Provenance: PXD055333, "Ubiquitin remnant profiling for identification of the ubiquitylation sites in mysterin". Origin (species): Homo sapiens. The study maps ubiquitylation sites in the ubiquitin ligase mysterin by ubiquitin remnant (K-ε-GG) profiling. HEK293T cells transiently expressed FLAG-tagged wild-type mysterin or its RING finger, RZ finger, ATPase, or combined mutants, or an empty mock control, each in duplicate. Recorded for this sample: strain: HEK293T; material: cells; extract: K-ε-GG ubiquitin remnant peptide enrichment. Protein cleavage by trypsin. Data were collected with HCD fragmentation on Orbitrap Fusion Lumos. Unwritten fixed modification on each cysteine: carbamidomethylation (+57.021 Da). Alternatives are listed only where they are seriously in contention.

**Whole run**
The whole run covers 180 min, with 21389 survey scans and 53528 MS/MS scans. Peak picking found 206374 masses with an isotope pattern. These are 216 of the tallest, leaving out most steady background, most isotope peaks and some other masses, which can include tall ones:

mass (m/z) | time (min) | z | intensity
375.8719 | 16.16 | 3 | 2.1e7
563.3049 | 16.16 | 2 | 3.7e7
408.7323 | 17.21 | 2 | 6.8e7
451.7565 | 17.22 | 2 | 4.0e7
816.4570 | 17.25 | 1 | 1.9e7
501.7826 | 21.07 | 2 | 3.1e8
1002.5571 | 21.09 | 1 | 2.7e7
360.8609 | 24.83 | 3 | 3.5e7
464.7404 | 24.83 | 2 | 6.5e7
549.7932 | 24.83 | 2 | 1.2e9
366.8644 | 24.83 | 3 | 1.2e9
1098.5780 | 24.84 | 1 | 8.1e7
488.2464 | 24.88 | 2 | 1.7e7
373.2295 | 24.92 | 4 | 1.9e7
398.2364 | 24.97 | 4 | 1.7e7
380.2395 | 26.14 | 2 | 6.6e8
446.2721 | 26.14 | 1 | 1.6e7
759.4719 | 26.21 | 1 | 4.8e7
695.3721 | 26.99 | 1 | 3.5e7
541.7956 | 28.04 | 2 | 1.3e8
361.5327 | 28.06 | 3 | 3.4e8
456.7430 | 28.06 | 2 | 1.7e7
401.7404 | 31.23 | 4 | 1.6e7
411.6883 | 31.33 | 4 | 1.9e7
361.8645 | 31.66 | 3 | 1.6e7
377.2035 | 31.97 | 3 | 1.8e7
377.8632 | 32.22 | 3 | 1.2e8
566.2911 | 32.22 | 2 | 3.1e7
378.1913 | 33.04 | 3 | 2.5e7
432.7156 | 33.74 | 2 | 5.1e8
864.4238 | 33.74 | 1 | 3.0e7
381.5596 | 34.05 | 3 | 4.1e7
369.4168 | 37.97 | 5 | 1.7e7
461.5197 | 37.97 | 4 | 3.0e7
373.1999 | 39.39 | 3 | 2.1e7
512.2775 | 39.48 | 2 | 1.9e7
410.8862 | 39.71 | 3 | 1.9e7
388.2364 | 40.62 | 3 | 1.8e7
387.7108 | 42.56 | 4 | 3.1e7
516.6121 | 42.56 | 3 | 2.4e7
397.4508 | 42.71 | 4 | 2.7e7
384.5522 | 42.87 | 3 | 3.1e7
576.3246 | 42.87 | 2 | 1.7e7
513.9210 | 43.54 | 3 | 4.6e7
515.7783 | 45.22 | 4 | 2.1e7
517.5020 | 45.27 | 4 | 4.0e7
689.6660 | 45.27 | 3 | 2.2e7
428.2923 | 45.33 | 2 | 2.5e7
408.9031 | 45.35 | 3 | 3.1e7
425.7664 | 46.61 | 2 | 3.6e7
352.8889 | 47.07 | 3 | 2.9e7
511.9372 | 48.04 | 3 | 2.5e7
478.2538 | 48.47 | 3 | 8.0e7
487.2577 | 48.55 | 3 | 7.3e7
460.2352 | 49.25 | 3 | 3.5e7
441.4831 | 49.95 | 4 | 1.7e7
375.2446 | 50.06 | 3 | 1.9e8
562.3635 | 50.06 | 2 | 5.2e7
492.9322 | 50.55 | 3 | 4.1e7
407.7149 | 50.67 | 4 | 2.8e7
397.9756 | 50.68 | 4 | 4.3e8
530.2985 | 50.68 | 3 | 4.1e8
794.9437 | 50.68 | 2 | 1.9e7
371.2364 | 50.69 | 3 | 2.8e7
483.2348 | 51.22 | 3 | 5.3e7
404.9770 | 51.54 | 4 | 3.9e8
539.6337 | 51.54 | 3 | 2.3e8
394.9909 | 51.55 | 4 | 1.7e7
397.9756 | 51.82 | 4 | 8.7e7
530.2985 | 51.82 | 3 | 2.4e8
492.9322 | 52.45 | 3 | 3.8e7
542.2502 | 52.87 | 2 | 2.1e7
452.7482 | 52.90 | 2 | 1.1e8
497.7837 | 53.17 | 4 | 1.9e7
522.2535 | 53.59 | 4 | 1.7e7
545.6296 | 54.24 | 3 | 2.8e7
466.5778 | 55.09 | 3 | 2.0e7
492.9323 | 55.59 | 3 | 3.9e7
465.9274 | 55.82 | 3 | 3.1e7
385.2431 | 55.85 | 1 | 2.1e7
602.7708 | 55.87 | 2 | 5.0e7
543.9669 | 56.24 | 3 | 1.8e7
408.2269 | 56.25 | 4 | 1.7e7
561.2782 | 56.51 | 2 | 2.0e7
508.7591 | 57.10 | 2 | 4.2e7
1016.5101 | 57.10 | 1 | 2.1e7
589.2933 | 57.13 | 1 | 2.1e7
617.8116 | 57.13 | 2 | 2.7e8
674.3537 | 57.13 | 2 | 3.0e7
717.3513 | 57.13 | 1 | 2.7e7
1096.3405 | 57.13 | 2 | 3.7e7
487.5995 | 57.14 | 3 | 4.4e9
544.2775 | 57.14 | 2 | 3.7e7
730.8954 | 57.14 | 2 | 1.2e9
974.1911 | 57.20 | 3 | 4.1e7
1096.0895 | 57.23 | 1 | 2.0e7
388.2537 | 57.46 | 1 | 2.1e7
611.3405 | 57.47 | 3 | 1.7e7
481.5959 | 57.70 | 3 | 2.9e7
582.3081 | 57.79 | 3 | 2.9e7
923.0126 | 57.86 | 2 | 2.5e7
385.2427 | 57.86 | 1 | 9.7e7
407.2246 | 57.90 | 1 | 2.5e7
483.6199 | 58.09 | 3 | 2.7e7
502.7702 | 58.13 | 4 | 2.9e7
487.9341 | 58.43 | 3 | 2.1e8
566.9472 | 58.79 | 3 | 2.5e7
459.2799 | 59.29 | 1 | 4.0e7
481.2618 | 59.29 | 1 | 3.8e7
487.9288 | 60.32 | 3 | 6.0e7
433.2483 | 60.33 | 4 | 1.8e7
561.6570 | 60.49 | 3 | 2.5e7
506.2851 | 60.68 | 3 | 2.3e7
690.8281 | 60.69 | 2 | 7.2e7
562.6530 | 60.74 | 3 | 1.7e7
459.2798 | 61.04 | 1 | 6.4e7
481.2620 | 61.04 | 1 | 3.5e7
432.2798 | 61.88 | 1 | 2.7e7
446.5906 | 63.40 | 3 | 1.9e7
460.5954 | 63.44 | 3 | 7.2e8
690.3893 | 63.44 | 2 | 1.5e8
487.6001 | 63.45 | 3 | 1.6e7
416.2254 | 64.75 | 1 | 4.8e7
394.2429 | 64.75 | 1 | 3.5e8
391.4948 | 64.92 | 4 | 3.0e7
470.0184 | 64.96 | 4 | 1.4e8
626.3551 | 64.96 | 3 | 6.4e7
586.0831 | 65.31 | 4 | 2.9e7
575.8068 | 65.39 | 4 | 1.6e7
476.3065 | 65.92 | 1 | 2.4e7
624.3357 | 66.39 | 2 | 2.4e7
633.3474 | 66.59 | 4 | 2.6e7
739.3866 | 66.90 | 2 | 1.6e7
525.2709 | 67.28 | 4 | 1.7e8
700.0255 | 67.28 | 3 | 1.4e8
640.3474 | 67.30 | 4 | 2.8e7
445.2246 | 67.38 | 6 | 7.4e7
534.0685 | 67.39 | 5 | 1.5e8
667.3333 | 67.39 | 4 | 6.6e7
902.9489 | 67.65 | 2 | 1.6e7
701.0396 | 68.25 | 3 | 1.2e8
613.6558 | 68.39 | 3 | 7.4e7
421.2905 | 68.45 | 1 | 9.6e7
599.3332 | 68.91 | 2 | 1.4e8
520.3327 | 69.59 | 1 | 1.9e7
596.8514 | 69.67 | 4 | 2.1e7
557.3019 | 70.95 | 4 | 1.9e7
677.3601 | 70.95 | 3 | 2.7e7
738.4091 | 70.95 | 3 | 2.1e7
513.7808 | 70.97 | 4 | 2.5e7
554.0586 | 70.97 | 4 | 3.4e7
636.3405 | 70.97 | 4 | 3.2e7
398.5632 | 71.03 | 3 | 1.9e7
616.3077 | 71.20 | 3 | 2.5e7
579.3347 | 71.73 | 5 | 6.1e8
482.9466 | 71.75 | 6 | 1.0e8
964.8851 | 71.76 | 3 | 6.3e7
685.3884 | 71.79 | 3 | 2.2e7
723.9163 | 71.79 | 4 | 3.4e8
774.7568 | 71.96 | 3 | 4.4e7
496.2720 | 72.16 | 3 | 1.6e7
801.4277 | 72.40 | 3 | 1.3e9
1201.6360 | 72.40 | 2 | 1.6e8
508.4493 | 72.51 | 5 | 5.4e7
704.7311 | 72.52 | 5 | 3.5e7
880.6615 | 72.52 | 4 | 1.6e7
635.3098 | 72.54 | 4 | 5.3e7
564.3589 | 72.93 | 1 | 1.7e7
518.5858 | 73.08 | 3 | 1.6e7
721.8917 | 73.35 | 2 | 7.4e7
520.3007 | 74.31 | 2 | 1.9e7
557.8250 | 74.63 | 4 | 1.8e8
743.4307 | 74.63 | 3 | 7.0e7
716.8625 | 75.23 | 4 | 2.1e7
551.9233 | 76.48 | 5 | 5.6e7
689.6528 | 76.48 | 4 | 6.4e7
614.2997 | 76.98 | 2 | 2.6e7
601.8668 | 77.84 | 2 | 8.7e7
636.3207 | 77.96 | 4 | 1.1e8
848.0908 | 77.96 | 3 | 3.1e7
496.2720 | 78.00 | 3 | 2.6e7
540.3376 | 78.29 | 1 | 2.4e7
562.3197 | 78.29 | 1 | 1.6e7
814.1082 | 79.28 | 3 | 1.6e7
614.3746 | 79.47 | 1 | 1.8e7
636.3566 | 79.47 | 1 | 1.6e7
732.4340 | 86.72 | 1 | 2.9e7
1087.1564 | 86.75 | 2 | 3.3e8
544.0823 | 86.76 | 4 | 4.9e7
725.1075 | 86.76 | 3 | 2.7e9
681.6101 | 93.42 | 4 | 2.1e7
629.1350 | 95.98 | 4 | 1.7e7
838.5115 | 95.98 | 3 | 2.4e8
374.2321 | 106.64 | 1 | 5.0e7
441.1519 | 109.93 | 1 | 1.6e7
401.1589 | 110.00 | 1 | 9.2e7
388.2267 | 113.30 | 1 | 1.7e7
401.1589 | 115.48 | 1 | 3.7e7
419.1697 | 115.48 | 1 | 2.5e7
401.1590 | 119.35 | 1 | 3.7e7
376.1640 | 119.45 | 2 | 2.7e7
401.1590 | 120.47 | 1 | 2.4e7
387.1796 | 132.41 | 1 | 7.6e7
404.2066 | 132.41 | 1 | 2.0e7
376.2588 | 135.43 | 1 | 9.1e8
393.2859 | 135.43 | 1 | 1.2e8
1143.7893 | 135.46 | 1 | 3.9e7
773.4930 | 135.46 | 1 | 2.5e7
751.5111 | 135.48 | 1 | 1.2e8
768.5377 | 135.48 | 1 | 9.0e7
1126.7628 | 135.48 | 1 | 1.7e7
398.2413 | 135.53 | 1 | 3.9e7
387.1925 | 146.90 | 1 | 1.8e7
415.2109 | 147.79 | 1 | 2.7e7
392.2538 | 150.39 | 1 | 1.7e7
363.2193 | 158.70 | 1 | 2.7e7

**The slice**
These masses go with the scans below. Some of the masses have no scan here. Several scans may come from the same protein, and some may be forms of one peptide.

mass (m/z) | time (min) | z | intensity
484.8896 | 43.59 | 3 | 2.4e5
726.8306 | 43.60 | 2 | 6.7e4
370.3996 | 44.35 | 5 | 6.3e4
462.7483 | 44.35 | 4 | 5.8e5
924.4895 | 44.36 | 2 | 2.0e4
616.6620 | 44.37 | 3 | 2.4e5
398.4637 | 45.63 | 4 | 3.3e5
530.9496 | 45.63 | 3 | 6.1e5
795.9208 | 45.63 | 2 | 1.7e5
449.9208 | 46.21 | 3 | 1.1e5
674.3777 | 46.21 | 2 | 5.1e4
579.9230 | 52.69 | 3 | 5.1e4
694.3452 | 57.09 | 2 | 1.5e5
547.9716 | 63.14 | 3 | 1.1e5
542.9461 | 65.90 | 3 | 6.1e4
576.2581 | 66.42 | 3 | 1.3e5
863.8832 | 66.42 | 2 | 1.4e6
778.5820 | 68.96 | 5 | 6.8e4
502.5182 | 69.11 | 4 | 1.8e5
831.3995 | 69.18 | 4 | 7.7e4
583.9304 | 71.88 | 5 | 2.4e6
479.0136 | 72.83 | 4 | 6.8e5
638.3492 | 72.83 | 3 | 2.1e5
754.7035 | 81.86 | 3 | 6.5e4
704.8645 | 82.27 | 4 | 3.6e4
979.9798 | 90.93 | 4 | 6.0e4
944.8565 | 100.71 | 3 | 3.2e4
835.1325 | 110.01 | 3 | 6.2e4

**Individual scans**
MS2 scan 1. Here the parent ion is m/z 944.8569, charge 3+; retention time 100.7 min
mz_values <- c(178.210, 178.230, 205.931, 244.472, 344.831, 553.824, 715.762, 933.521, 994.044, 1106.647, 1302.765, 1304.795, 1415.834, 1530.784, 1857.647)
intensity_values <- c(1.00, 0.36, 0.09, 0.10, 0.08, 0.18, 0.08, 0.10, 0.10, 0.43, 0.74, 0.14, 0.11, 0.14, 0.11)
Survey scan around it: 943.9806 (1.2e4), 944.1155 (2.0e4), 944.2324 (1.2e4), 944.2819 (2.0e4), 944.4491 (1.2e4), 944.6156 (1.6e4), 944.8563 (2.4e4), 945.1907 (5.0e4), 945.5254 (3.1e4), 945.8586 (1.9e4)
Hits: {"SK(gg)GAILNISSGSGMLPVPLLTIYSATK": 0.60, "something unlisted": 0.40}
Fragment matches: 1302.765: y12; 1106.647: y10; 553.824: y10++; 1530.784: b15; 1415.834: y13

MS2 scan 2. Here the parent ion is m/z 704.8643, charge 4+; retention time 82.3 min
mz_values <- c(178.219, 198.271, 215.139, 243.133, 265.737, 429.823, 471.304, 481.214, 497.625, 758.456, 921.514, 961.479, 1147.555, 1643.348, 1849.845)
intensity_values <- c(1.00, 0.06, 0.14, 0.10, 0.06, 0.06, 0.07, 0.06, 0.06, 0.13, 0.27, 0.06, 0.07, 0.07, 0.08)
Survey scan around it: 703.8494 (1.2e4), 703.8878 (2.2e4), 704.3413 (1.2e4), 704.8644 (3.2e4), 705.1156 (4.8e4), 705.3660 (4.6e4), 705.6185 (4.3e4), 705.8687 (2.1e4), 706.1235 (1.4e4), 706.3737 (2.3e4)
Hits: {"LELSVLYKEYAEDDNIYQQK(gg)IK": 0.55, "something unlisted": 0.45}
Fragment matches: 921.514: y6; 215.139: a2; 758.456: y5; 243.133: b2

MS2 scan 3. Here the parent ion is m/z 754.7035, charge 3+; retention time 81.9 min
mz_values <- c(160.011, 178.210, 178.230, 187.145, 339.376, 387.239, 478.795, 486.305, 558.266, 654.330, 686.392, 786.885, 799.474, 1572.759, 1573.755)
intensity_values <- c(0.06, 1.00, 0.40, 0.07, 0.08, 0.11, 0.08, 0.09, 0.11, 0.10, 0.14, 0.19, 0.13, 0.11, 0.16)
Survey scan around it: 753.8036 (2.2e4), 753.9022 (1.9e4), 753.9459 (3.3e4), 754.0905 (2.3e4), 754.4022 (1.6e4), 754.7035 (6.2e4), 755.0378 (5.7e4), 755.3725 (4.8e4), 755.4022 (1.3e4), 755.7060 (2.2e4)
Hits: {"STSPFGIPEEASEMLEAK(gg)PK": 0.50, "STSPFGIPEEASEMLEAKPK(gg)": 0.10, "something unlisted": 0.40}
Fragment matches (first sequence): 786.885: y13++; 1573.755: y13 isotope; 686.392: y5; 799.474: y6; 1572.759: y13; 486.305: y3

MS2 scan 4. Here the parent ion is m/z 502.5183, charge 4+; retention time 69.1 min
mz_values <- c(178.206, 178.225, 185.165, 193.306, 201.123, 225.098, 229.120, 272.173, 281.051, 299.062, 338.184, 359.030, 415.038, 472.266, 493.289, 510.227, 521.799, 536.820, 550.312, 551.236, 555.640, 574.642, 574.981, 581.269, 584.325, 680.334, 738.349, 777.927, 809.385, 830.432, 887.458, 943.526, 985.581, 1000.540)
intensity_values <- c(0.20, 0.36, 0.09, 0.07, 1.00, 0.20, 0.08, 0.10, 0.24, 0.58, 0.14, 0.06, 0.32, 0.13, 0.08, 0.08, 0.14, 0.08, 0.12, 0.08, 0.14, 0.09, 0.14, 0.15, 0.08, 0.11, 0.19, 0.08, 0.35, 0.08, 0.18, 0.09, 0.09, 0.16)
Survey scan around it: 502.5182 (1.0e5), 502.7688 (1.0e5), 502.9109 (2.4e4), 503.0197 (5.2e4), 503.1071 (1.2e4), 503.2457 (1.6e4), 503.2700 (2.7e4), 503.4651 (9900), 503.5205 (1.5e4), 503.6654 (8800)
Hits: {"VTVTDFGLAKQK(gg)QENSK": 0.20, "VTVTDFGLAKQKQENSK(gg)": 0.15, "VTVTDFGLAK(gg)QKQENSK": 0.10, "something unlisted": 0.55}
Fragment matches (first sequence): 201.123: b2; 887.458: b15++; 830.432: b14++

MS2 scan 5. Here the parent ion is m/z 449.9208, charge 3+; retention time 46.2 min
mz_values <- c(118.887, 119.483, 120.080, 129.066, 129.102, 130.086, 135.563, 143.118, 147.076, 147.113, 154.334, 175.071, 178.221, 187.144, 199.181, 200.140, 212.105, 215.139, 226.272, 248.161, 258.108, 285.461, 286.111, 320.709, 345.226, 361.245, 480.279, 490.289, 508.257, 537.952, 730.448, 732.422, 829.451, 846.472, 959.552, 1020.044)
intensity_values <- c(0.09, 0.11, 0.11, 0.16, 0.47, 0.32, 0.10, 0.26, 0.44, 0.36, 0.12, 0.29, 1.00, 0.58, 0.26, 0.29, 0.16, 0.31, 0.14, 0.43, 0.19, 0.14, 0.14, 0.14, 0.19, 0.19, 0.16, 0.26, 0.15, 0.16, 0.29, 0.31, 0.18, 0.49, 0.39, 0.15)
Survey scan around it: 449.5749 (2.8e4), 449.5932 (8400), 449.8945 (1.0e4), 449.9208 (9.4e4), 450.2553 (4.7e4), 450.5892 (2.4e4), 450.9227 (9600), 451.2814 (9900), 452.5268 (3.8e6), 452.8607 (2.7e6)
Hits: {"SSTLINK(gg)EITK": 0.99}
Fragment matches: 187.144: internal TL-CO; 846.472: y6; 129.102: y1-H2O; 147.076: a2; 248.161: y2; 959.552: y7; 147.113: y1; 130.086: y1-NH3; 215.139: internal TL; 732.422: y5; 175.071: b2; 490.289: y4; 258.108: b3-H2O; 361.245: y3; 480.279: y7++

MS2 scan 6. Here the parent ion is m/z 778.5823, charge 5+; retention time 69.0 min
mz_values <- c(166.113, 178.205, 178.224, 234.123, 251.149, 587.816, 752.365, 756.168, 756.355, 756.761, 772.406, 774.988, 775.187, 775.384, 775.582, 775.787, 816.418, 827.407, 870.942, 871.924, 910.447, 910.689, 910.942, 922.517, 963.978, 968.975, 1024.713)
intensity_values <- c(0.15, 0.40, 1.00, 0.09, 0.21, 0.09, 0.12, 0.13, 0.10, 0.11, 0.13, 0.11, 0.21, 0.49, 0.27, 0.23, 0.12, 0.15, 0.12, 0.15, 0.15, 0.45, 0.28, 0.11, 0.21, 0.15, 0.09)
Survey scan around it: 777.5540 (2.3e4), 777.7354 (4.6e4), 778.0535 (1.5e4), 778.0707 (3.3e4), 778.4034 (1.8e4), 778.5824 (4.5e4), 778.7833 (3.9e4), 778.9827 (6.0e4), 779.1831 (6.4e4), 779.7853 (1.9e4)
Hits: {"LHTFESHK(gg)DEIFQVHWSPHNETILASSGTDRR": 0.60, "something unlisted": 0.40}
Fragment matches: 775.384: parent-NH3^5 isotope; 775.582: parent-NH3^5 2nd isotope; 775.787: parent-NH3^5 3rd isotope; 251.149: b2; 963.978: y17++; 775.187: parent-NH3^5; 166.113: y2++; 827.407: y15++; 870.942: y16++; 774.988: parent-H2O^5

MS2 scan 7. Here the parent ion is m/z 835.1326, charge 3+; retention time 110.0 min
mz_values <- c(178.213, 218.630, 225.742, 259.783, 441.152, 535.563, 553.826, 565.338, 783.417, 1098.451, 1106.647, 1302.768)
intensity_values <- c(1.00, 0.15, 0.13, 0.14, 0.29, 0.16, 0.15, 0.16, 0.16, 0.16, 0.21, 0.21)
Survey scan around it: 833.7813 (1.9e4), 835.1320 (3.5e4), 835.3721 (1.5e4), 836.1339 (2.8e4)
Hits: {"GAILNISSGSGMLPVPLLTIYSATK": 0.60, "something unlisted": 0.40}
Fragment matches: 1106.647: y10; 1302.768: y12; 565.338: b6-NH3; 783.417: y7; 553.826: y10++

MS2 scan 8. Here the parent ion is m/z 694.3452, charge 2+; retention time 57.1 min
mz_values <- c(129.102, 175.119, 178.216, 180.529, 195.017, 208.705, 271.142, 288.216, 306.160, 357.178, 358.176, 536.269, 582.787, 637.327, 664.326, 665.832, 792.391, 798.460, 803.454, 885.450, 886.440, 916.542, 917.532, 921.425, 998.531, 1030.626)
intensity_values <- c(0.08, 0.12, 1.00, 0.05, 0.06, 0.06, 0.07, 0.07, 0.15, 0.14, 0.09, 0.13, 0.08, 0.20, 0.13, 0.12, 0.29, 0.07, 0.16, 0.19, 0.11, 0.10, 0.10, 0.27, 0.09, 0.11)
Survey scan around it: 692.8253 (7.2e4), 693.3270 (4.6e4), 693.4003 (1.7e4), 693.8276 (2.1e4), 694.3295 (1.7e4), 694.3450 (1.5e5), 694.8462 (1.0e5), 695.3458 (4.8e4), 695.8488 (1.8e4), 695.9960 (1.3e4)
Hits: {"(pyro)-QLK(gg)EQQMVMR": 0.99}
Fragment matches: 792.391: y6; 921.425: y7; 306.160: y2; 536.269: y4; 664.326: y5; 175.119: y1

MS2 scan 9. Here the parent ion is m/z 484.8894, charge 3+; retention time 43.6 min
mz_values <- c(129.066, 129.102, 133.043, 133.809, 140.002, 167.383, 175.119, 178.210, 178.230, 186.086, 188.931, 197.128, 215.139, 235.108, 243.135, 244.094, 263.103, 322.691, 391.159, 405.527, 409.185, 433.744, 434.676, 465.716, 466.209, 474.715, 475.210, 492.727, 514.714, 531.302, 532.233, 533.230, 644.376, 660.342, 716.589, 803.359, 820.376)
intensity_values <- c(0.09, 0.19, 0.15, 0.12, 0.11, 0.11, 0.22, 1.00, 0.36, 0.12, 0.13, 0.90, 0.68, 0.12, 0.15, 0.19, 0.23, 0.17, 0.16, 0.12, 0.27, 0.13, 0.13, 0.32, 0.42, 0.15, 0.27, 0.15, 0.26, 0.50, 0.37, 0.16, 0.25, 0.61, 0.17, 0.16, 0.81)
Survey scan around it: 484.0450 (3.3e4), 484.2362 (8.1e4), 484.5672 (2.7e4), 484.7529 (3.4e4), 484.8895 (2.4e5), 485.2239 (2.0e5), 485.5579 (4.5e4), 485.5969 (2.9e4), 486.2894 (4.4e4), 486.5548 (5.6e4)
Hits: {"ELFDQCENK(gg)R": 0.99}
Fragment matches: 820.376: y5; 215.139: a2; 660.342: y4; 531.302: y3; 466.209: y6-NH3++; 532.233: y7++; 465.716: y6-H2O++; 263.103: internal FD; 175.119: y1; 244.094: internal DQ; 391.159: internal FDQ; 803.359: y5-NH3; 474.715: y6++; 243.135: b2; 133.043: C(cam) immonium; 235.108: internal FD-CO

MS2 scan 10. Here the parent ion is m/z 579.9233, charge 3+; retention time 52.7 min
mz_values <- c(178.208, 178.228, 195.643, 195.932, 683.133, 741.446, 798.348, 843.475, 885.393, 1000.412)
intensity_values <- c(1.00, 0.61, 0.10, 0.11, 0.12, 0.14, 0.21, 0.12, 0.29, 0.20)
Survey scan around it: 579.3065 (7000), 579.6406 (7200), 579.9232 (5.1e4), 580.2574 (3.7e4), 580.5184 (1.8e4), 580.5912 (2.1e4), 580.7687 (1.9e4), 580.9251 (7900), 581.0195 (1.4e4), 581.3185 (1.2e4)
Hits: {"GQK(gg)YFDSGDYNMAK": 0.60, "something unlisted": 0.40}
Fragment matches: 885.393: y8; 798.348: y7; 1000.412: y9

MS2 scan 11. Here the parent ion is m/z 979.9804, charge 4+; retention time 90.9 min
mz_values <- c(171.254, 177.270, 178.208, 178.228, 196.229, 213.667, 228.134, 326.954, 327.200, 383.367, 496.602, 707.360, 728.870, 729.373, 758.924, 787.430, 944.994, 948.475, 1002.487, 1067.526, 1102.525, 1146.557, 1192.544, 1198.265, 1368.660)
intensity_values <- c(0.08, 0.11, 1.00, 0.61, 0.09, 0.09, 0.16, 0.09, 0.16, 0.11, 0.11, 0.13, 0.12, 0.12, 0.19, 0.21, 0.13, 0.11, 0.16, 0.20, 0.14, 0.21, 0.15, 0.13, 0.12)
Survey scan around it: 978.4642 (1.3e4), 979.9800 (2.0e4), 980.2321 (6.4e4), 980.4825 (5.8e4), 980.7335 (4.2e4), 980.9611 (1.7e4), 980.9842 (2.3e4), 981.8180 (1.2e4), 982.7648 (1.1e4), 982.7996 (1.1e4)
Hits: {"LNVWDLSK(gg)IGEEQSAEDAEDGPPELLFIHGGHTAK": 0.60, "something unlisted": 0.40}
Fragment matches: 787.430: y15++; 758.924: y14++; 228.134: b2; 1002.487: y19++; 327.200: b3; 1192.544: b21-NH3++; 1102.525: y21++; 944.994: y18++; 707.360: y7; 948.475: b16-H2O++

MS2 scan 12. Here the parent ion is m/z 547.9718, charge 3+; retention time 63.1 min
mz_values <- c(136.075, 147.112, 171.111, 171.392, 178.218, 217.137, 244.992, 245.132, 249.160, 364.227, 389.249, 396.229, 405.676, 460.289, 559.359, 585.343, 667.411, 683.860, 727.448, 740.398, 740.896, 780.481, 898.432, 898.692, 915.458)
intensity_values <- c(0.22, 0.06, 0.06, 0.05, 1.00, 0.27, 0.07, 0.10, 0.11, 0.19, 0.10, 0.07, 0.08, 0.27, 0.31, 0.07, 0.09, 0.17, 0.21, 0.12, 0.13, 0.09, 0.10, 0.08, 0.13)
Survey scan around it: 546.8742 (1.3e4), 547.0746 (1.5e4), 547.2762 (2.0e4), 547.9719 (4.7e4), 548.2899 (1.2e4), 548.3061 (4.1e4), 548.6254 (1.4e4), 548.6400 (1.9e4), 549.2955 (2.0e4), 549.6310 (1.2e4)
Hits: {"MLLNLSENPAVAK(gg)K": 0.98}
Fragment matches: 559.359: y4; 217.137: a2; 460.289: y3; 727.448: y6; 364.227: y6++; 915.458: b8; 389.249: y2; 245.132: b2; 898.432: b8-NH3; 585.343: b5; 171.111: internal AV; 147.112: y1

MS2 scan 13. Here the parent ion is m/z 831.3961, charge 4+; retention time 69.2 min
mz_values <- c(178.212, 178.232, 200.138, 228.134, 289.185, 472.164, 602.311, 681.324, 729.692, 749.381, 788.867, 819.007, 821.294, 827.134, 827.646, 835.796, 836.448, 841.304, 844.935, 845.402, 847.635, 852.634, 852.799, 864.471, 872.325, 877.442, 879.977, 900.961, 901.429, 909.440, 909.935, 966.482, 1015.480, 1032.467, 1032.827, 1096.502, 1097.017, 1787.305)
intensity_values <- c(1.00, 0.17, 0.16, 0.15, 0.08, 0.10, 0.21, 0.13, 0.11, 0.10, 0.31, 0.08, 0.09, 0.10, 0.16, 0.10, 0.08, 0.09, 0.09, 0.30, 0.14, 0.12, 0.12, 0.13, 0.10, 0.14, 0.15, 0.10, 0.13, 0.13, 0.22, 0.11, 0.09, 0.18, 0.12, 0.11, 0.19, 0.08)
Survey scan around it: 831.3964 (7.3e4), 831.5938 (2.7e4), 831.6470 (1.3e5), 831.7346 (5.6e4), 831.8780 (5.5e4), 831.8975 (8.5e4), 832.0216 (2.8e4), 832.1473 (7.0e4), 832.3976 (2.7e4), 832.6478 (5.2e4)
Hits: {"QVISCDK(gg)SVCTLQITDTTGSHQFPAMQR": 0.90}
Fragment matches: 788.867: y14++; 845.402: y15++; 909.935: y16++ isotope; 602.311: y5; 1032.467: b8; 200.138: a2; 228.134: b2; 877.442: y7; 909.440: y16++; 1096.502: y19++; 827.134: parent-NH3++++; 749.381: y6

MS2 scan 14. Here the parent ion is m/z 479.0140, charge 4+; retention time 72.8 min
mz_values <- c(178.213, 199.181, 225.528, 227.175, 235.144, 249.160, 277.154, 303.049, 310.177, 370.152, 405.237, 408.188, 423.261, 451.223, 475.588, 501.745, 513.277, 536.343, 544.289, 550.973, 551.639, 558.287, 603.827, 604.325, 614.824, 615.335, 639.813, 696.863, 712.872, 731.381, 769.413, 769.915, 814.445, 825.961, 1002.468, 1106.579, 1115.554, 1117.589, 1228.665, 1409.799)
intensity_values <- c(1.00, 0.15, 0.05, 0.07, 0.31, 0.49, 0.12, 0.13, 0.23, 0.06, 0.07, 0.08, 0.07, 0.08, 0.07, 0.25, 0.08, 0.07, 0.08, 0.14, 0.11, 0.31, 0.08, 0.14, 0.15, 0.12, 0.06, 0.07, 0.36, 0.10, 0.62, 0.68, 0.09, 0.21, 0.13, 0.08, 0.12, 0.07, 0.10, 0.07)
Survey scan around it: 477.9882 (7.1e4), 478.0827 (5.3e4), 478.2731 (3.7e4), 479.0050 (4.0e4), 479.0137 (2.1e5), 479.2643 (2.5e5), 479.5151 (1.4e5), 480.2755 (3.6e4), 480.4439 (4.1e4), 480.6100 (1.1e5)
Hits: {"VYLLYRPGHYDILYK": 0.99}
Fragment matches: 769.915: y12++ isotope; 769.413: y12++; 712.872: y11++; 235.144: a2; 310.177: y2; 825.961: y13++; 550.973: y13+++; 814.445: y6; 544.289: y9-H2O++; 513.277: y12+++; 536.343: y4; 475.588: y11+++; 423.261: y3

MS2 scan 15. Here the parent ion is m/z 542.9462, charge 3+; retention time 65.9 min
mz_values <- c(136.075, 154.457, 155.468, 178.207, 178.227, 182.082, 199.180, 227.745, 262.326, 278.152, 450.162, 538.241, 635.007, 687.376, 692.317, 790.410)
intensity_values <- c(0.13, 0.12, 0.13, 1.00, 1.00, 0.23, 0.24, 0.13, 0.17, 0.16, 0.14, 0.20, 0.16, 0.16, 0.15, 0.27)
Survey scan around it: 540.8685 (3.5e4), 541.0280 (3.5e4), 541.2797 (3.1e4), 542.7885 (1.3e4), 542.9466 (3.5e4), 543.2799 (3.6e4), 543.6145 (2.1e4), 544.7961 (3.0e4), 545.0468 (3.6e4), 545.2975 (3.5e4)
Hits: {"LLQESYK(gg)LMEMK": 0.60, "something unlisted": 0.40}
Fragment matches: 199.180: a2; 538.241: y4; 278.152: y2; 692.317: y10-NH3++; 136.075: Y immonium

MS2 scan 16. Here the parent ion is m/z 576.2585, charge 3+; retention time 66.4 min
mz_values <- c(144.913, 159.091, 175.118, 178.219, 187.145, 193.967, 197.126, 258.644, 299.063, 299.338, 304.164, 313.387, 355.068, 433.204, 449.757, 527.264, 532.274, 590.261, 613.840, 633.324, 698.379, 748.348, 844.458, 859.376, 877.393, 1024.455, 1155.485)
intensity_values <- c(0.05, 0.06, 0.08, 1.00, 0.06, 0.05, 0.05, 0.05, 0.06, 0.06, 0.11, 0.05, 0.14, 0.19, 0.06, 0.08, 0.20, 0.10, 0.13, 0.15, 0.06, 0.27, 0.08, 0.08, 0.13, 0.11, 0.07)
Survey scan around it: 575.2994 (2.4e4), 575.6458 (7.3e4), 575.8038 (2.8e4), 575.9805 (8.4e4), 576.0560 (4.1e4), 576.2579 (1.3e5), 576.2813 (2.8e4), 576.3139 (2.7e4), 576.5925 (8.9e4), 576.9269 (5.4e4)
Hits: {"(ac)-ASK(gg)EMFEDTVEER": 0.99}
Fragment matches: 748.348: y6; 532.274: y4; 433.204: y3; 633.324: y5; 877.393: y7; 1024.455: y8; 304.164: y2; 590.261: internal SK(gg)EM; 175.118: y1; 859.376: y7-H2O; 1155.485: y9

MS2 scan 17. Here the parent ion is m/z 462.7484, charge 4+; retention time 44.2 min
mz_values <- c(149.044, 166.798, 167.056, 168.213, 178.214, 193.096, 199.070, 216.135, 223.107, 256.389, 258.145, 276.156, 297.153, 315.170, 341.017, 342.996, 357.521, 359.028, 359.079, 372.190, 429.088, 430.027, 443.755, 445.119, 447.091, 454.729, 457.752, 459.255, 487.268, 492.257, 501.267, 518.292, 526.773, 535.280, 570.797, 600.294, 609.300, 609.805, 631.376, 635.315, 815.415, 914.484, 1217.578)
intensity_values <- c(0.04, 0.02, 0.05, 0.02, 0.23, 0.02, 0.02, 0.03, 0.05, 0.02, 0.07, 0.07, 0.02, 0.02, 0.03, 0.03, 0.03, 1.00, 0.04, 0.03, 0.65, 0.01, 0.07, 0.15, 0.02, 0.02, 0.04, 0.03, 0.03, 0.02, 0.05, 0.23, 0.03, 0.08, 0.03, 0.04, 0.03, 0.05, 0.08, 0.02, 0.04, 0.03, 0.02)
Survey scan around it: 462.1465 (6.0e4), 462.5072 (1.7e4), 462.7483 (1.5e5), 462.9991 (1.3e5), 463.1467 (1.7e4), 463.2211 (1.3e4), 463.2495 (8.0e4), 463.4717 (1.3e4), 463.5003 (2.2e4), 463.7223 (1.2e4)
Hits: {"SKDKLDQVSSEIK(gg)EK": 0.99}
Fragment matches: 518.292: y3; 631.376: y4; 276.156: y2; 258.145: y2-H2O; 501.267: b9++; 600.294: b11-H2O++; 457.752: b8++; 815.415: b7; 609.300: b11++; 459.255: b4; 216.135: b2; 914.484: b8; 1217.578: b11; 492.257: b9-H2O++

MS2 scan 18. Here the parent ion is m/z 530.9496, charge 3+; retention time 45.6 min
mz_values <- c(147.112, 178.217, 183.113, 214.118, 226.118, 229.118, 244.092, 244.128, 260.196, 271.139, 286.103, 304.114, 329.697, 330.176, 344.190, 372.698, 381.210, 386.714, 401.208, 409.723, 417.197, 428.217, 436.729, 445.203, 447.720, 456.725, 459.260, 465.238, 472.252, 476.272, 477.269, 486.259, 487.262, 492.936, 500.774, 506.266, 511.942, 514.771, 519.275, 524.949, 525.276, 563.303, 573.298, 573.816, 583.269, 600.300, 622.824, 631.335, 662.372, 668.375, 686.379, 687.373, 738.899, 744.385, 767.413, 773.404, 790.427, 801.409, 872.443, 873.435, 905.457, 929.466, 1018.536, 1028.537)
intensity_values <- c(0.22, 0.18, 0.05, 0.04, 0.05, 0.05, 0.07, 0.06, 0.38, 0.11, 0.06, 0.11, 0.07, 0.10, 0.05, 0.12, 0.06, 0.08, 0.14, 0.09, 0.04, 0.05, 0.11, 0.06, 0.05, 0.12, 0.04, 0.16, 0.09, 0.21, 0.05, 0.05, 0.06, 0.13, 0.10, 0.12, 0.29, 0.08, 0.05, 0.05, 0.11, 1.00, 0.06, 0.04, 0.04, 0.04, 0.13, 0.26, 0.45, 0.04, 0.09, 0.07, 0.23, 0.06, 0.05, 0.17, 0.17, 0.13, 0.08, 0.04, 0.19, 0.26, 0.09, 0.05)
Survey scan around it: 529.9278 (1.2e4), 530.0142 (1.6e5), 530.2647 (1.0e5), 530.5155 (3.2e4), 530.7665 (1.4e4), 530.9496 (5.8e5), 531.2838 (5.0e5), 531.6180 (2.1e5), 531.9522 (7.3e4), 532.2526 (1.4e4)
Hits: {"SK(gg)DKLDQVSSEIK": 0.99}
Fragment matches: 563.303: y5; 662.372: y6; 260.196: y2; 631.335: y11++; 929.466: b7; 147.112: y1; 476.272: y4; 905.457: y8; 790.427: y7; 773.404: y7-NH3; 465.238: b7++; 401.208: b6++; 801.409: b6; 622.824: y11-NH3++; 456.725: b7-NH3++; 525.276: parent-NH3+++; 304.114: internal SSE; 330.176: b2; 686.379: b5; 1018.536: y9; 514.771: b8++; 386.714: y7-H2O++; 244.092: internal DQ; 286.103: internal SSE-H2O; 244.128: internal DK; 573.298: b4; 445.203: b3; 1028.537: b8; 524.949: parent-H2O+++; 229.118: internal LD; 668.375: b5-H2O; 417.197: internal SSEI; 573.816: y10++

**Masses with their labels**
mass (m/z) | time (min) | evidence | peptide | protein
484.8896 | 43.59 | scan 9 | ELFDQCENK(gg)R | GGA3
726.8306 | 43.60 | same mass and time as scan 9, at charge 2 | ELFDQCENK(gg)R | GGA3
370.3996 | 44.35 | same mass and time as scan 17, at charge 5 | SKDKLDQVSSEIK(gg)EK | HSD17B12
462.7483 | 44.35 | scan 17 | SKDKLDQVSSEIK(gg)EK | HSD17B12
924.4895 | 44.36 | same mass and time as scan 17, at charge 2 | SKDKLDQVSSEIK(gg)EK | HSD17B12
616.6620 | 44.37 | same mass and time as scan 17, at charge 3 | SKDKLDQVSSEIK(gg)EK | HSD17B12
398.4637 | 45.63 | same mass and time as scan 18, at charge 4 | SK(gg)DKLDQVSSEIK | HSD17B12
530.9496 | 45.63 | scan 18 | SK(gg)DKLDQVSSEIK | HSD17B12
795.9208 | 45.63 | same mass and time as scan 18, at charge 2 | SK(gg)DKLDQVSSEIK | HSD17B12
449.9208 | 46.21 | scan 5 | SSTLINK(gg)EITK | KNTC1
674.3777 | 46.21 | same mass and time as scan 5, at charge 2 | SSTLINK(gg)EITK | KNTC1
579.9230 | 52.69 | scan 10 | GQK(gg)YFDSGDYNMAK (uncertain) | ENSA (or a close relative), if the peptide is right
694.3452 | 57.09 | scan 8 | (pyro)-QLK(gg)EQQMVMR | SEC61A1 (or a close relative)
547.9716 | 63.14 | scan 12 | MLLNLSENPAVAK(gg)K | GPRASP2
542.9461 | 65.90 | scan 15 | LLQESYK(gg)LMEMK (uncertain) | KNTC1, if the peptide is right
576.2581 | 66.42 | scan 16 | (ac)-ASK(gg)EMFEDTVEER | RBBP7
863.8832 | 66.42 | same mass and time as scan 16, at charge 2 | (ac)-ASK(gg)EMFEDTVEER | RBBP7
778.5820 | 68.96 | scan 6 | LHTFESHK(gg)DEIFQVHWSPHNETILASSGTDRR (uncertain) | RBBP7, if the peptide is right
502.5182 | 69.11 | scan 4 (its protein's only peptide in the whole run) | VTVTDFGLAKQK(gg)QENSK (only a guess) | NEK10, if the peptide is right (rests on one peptide)
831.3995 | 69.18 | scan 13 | QVISCDK(gg)SVCTLQITDTTGSHQFPAMQR | DIRAS1
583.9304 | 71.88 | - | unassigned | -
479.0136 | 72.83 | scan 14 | VYLLYRPGHYDILYK | OTUB1
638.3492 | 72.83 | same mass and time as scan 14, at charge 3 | VYLLYRPGHYDILYK | OTUB1
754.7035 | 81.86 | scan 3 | STSPFGIPEEASEMLEAK(gg)PK (uncertain) | GPRASP2, if the peptide is right
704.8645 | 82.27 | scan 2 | LELSVLYKEYAEDDNIYQQK(gg)IK (uncertain) | OTUB1, if the peptide is right
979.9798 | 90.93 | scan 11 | LNVWDLSK(gg)IGEEQSAEDAEDGPPELLFIHGGHTAK (uncertain) | RBBP7, if the peptide is right
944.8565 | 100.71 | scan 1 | SK(gg)GAILNISSGSGMLPVPLLTIYSATK (uncertain) | HSD17B12, if the peptide is right
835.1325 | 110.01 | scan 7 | GAILNISSGSGMLPVPLLTIYSATK (uncertain) | HSD17B12, if the peptide is right

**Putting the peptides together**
- Scans 17 and 18: 2 peptides of Very-long-chain 3-oxoacyl-CoA reductase (HSD17B12, Q53GQ0). These scans cover residues 83-97 of its 312 residues. Scans 1 and 7 may belong here too.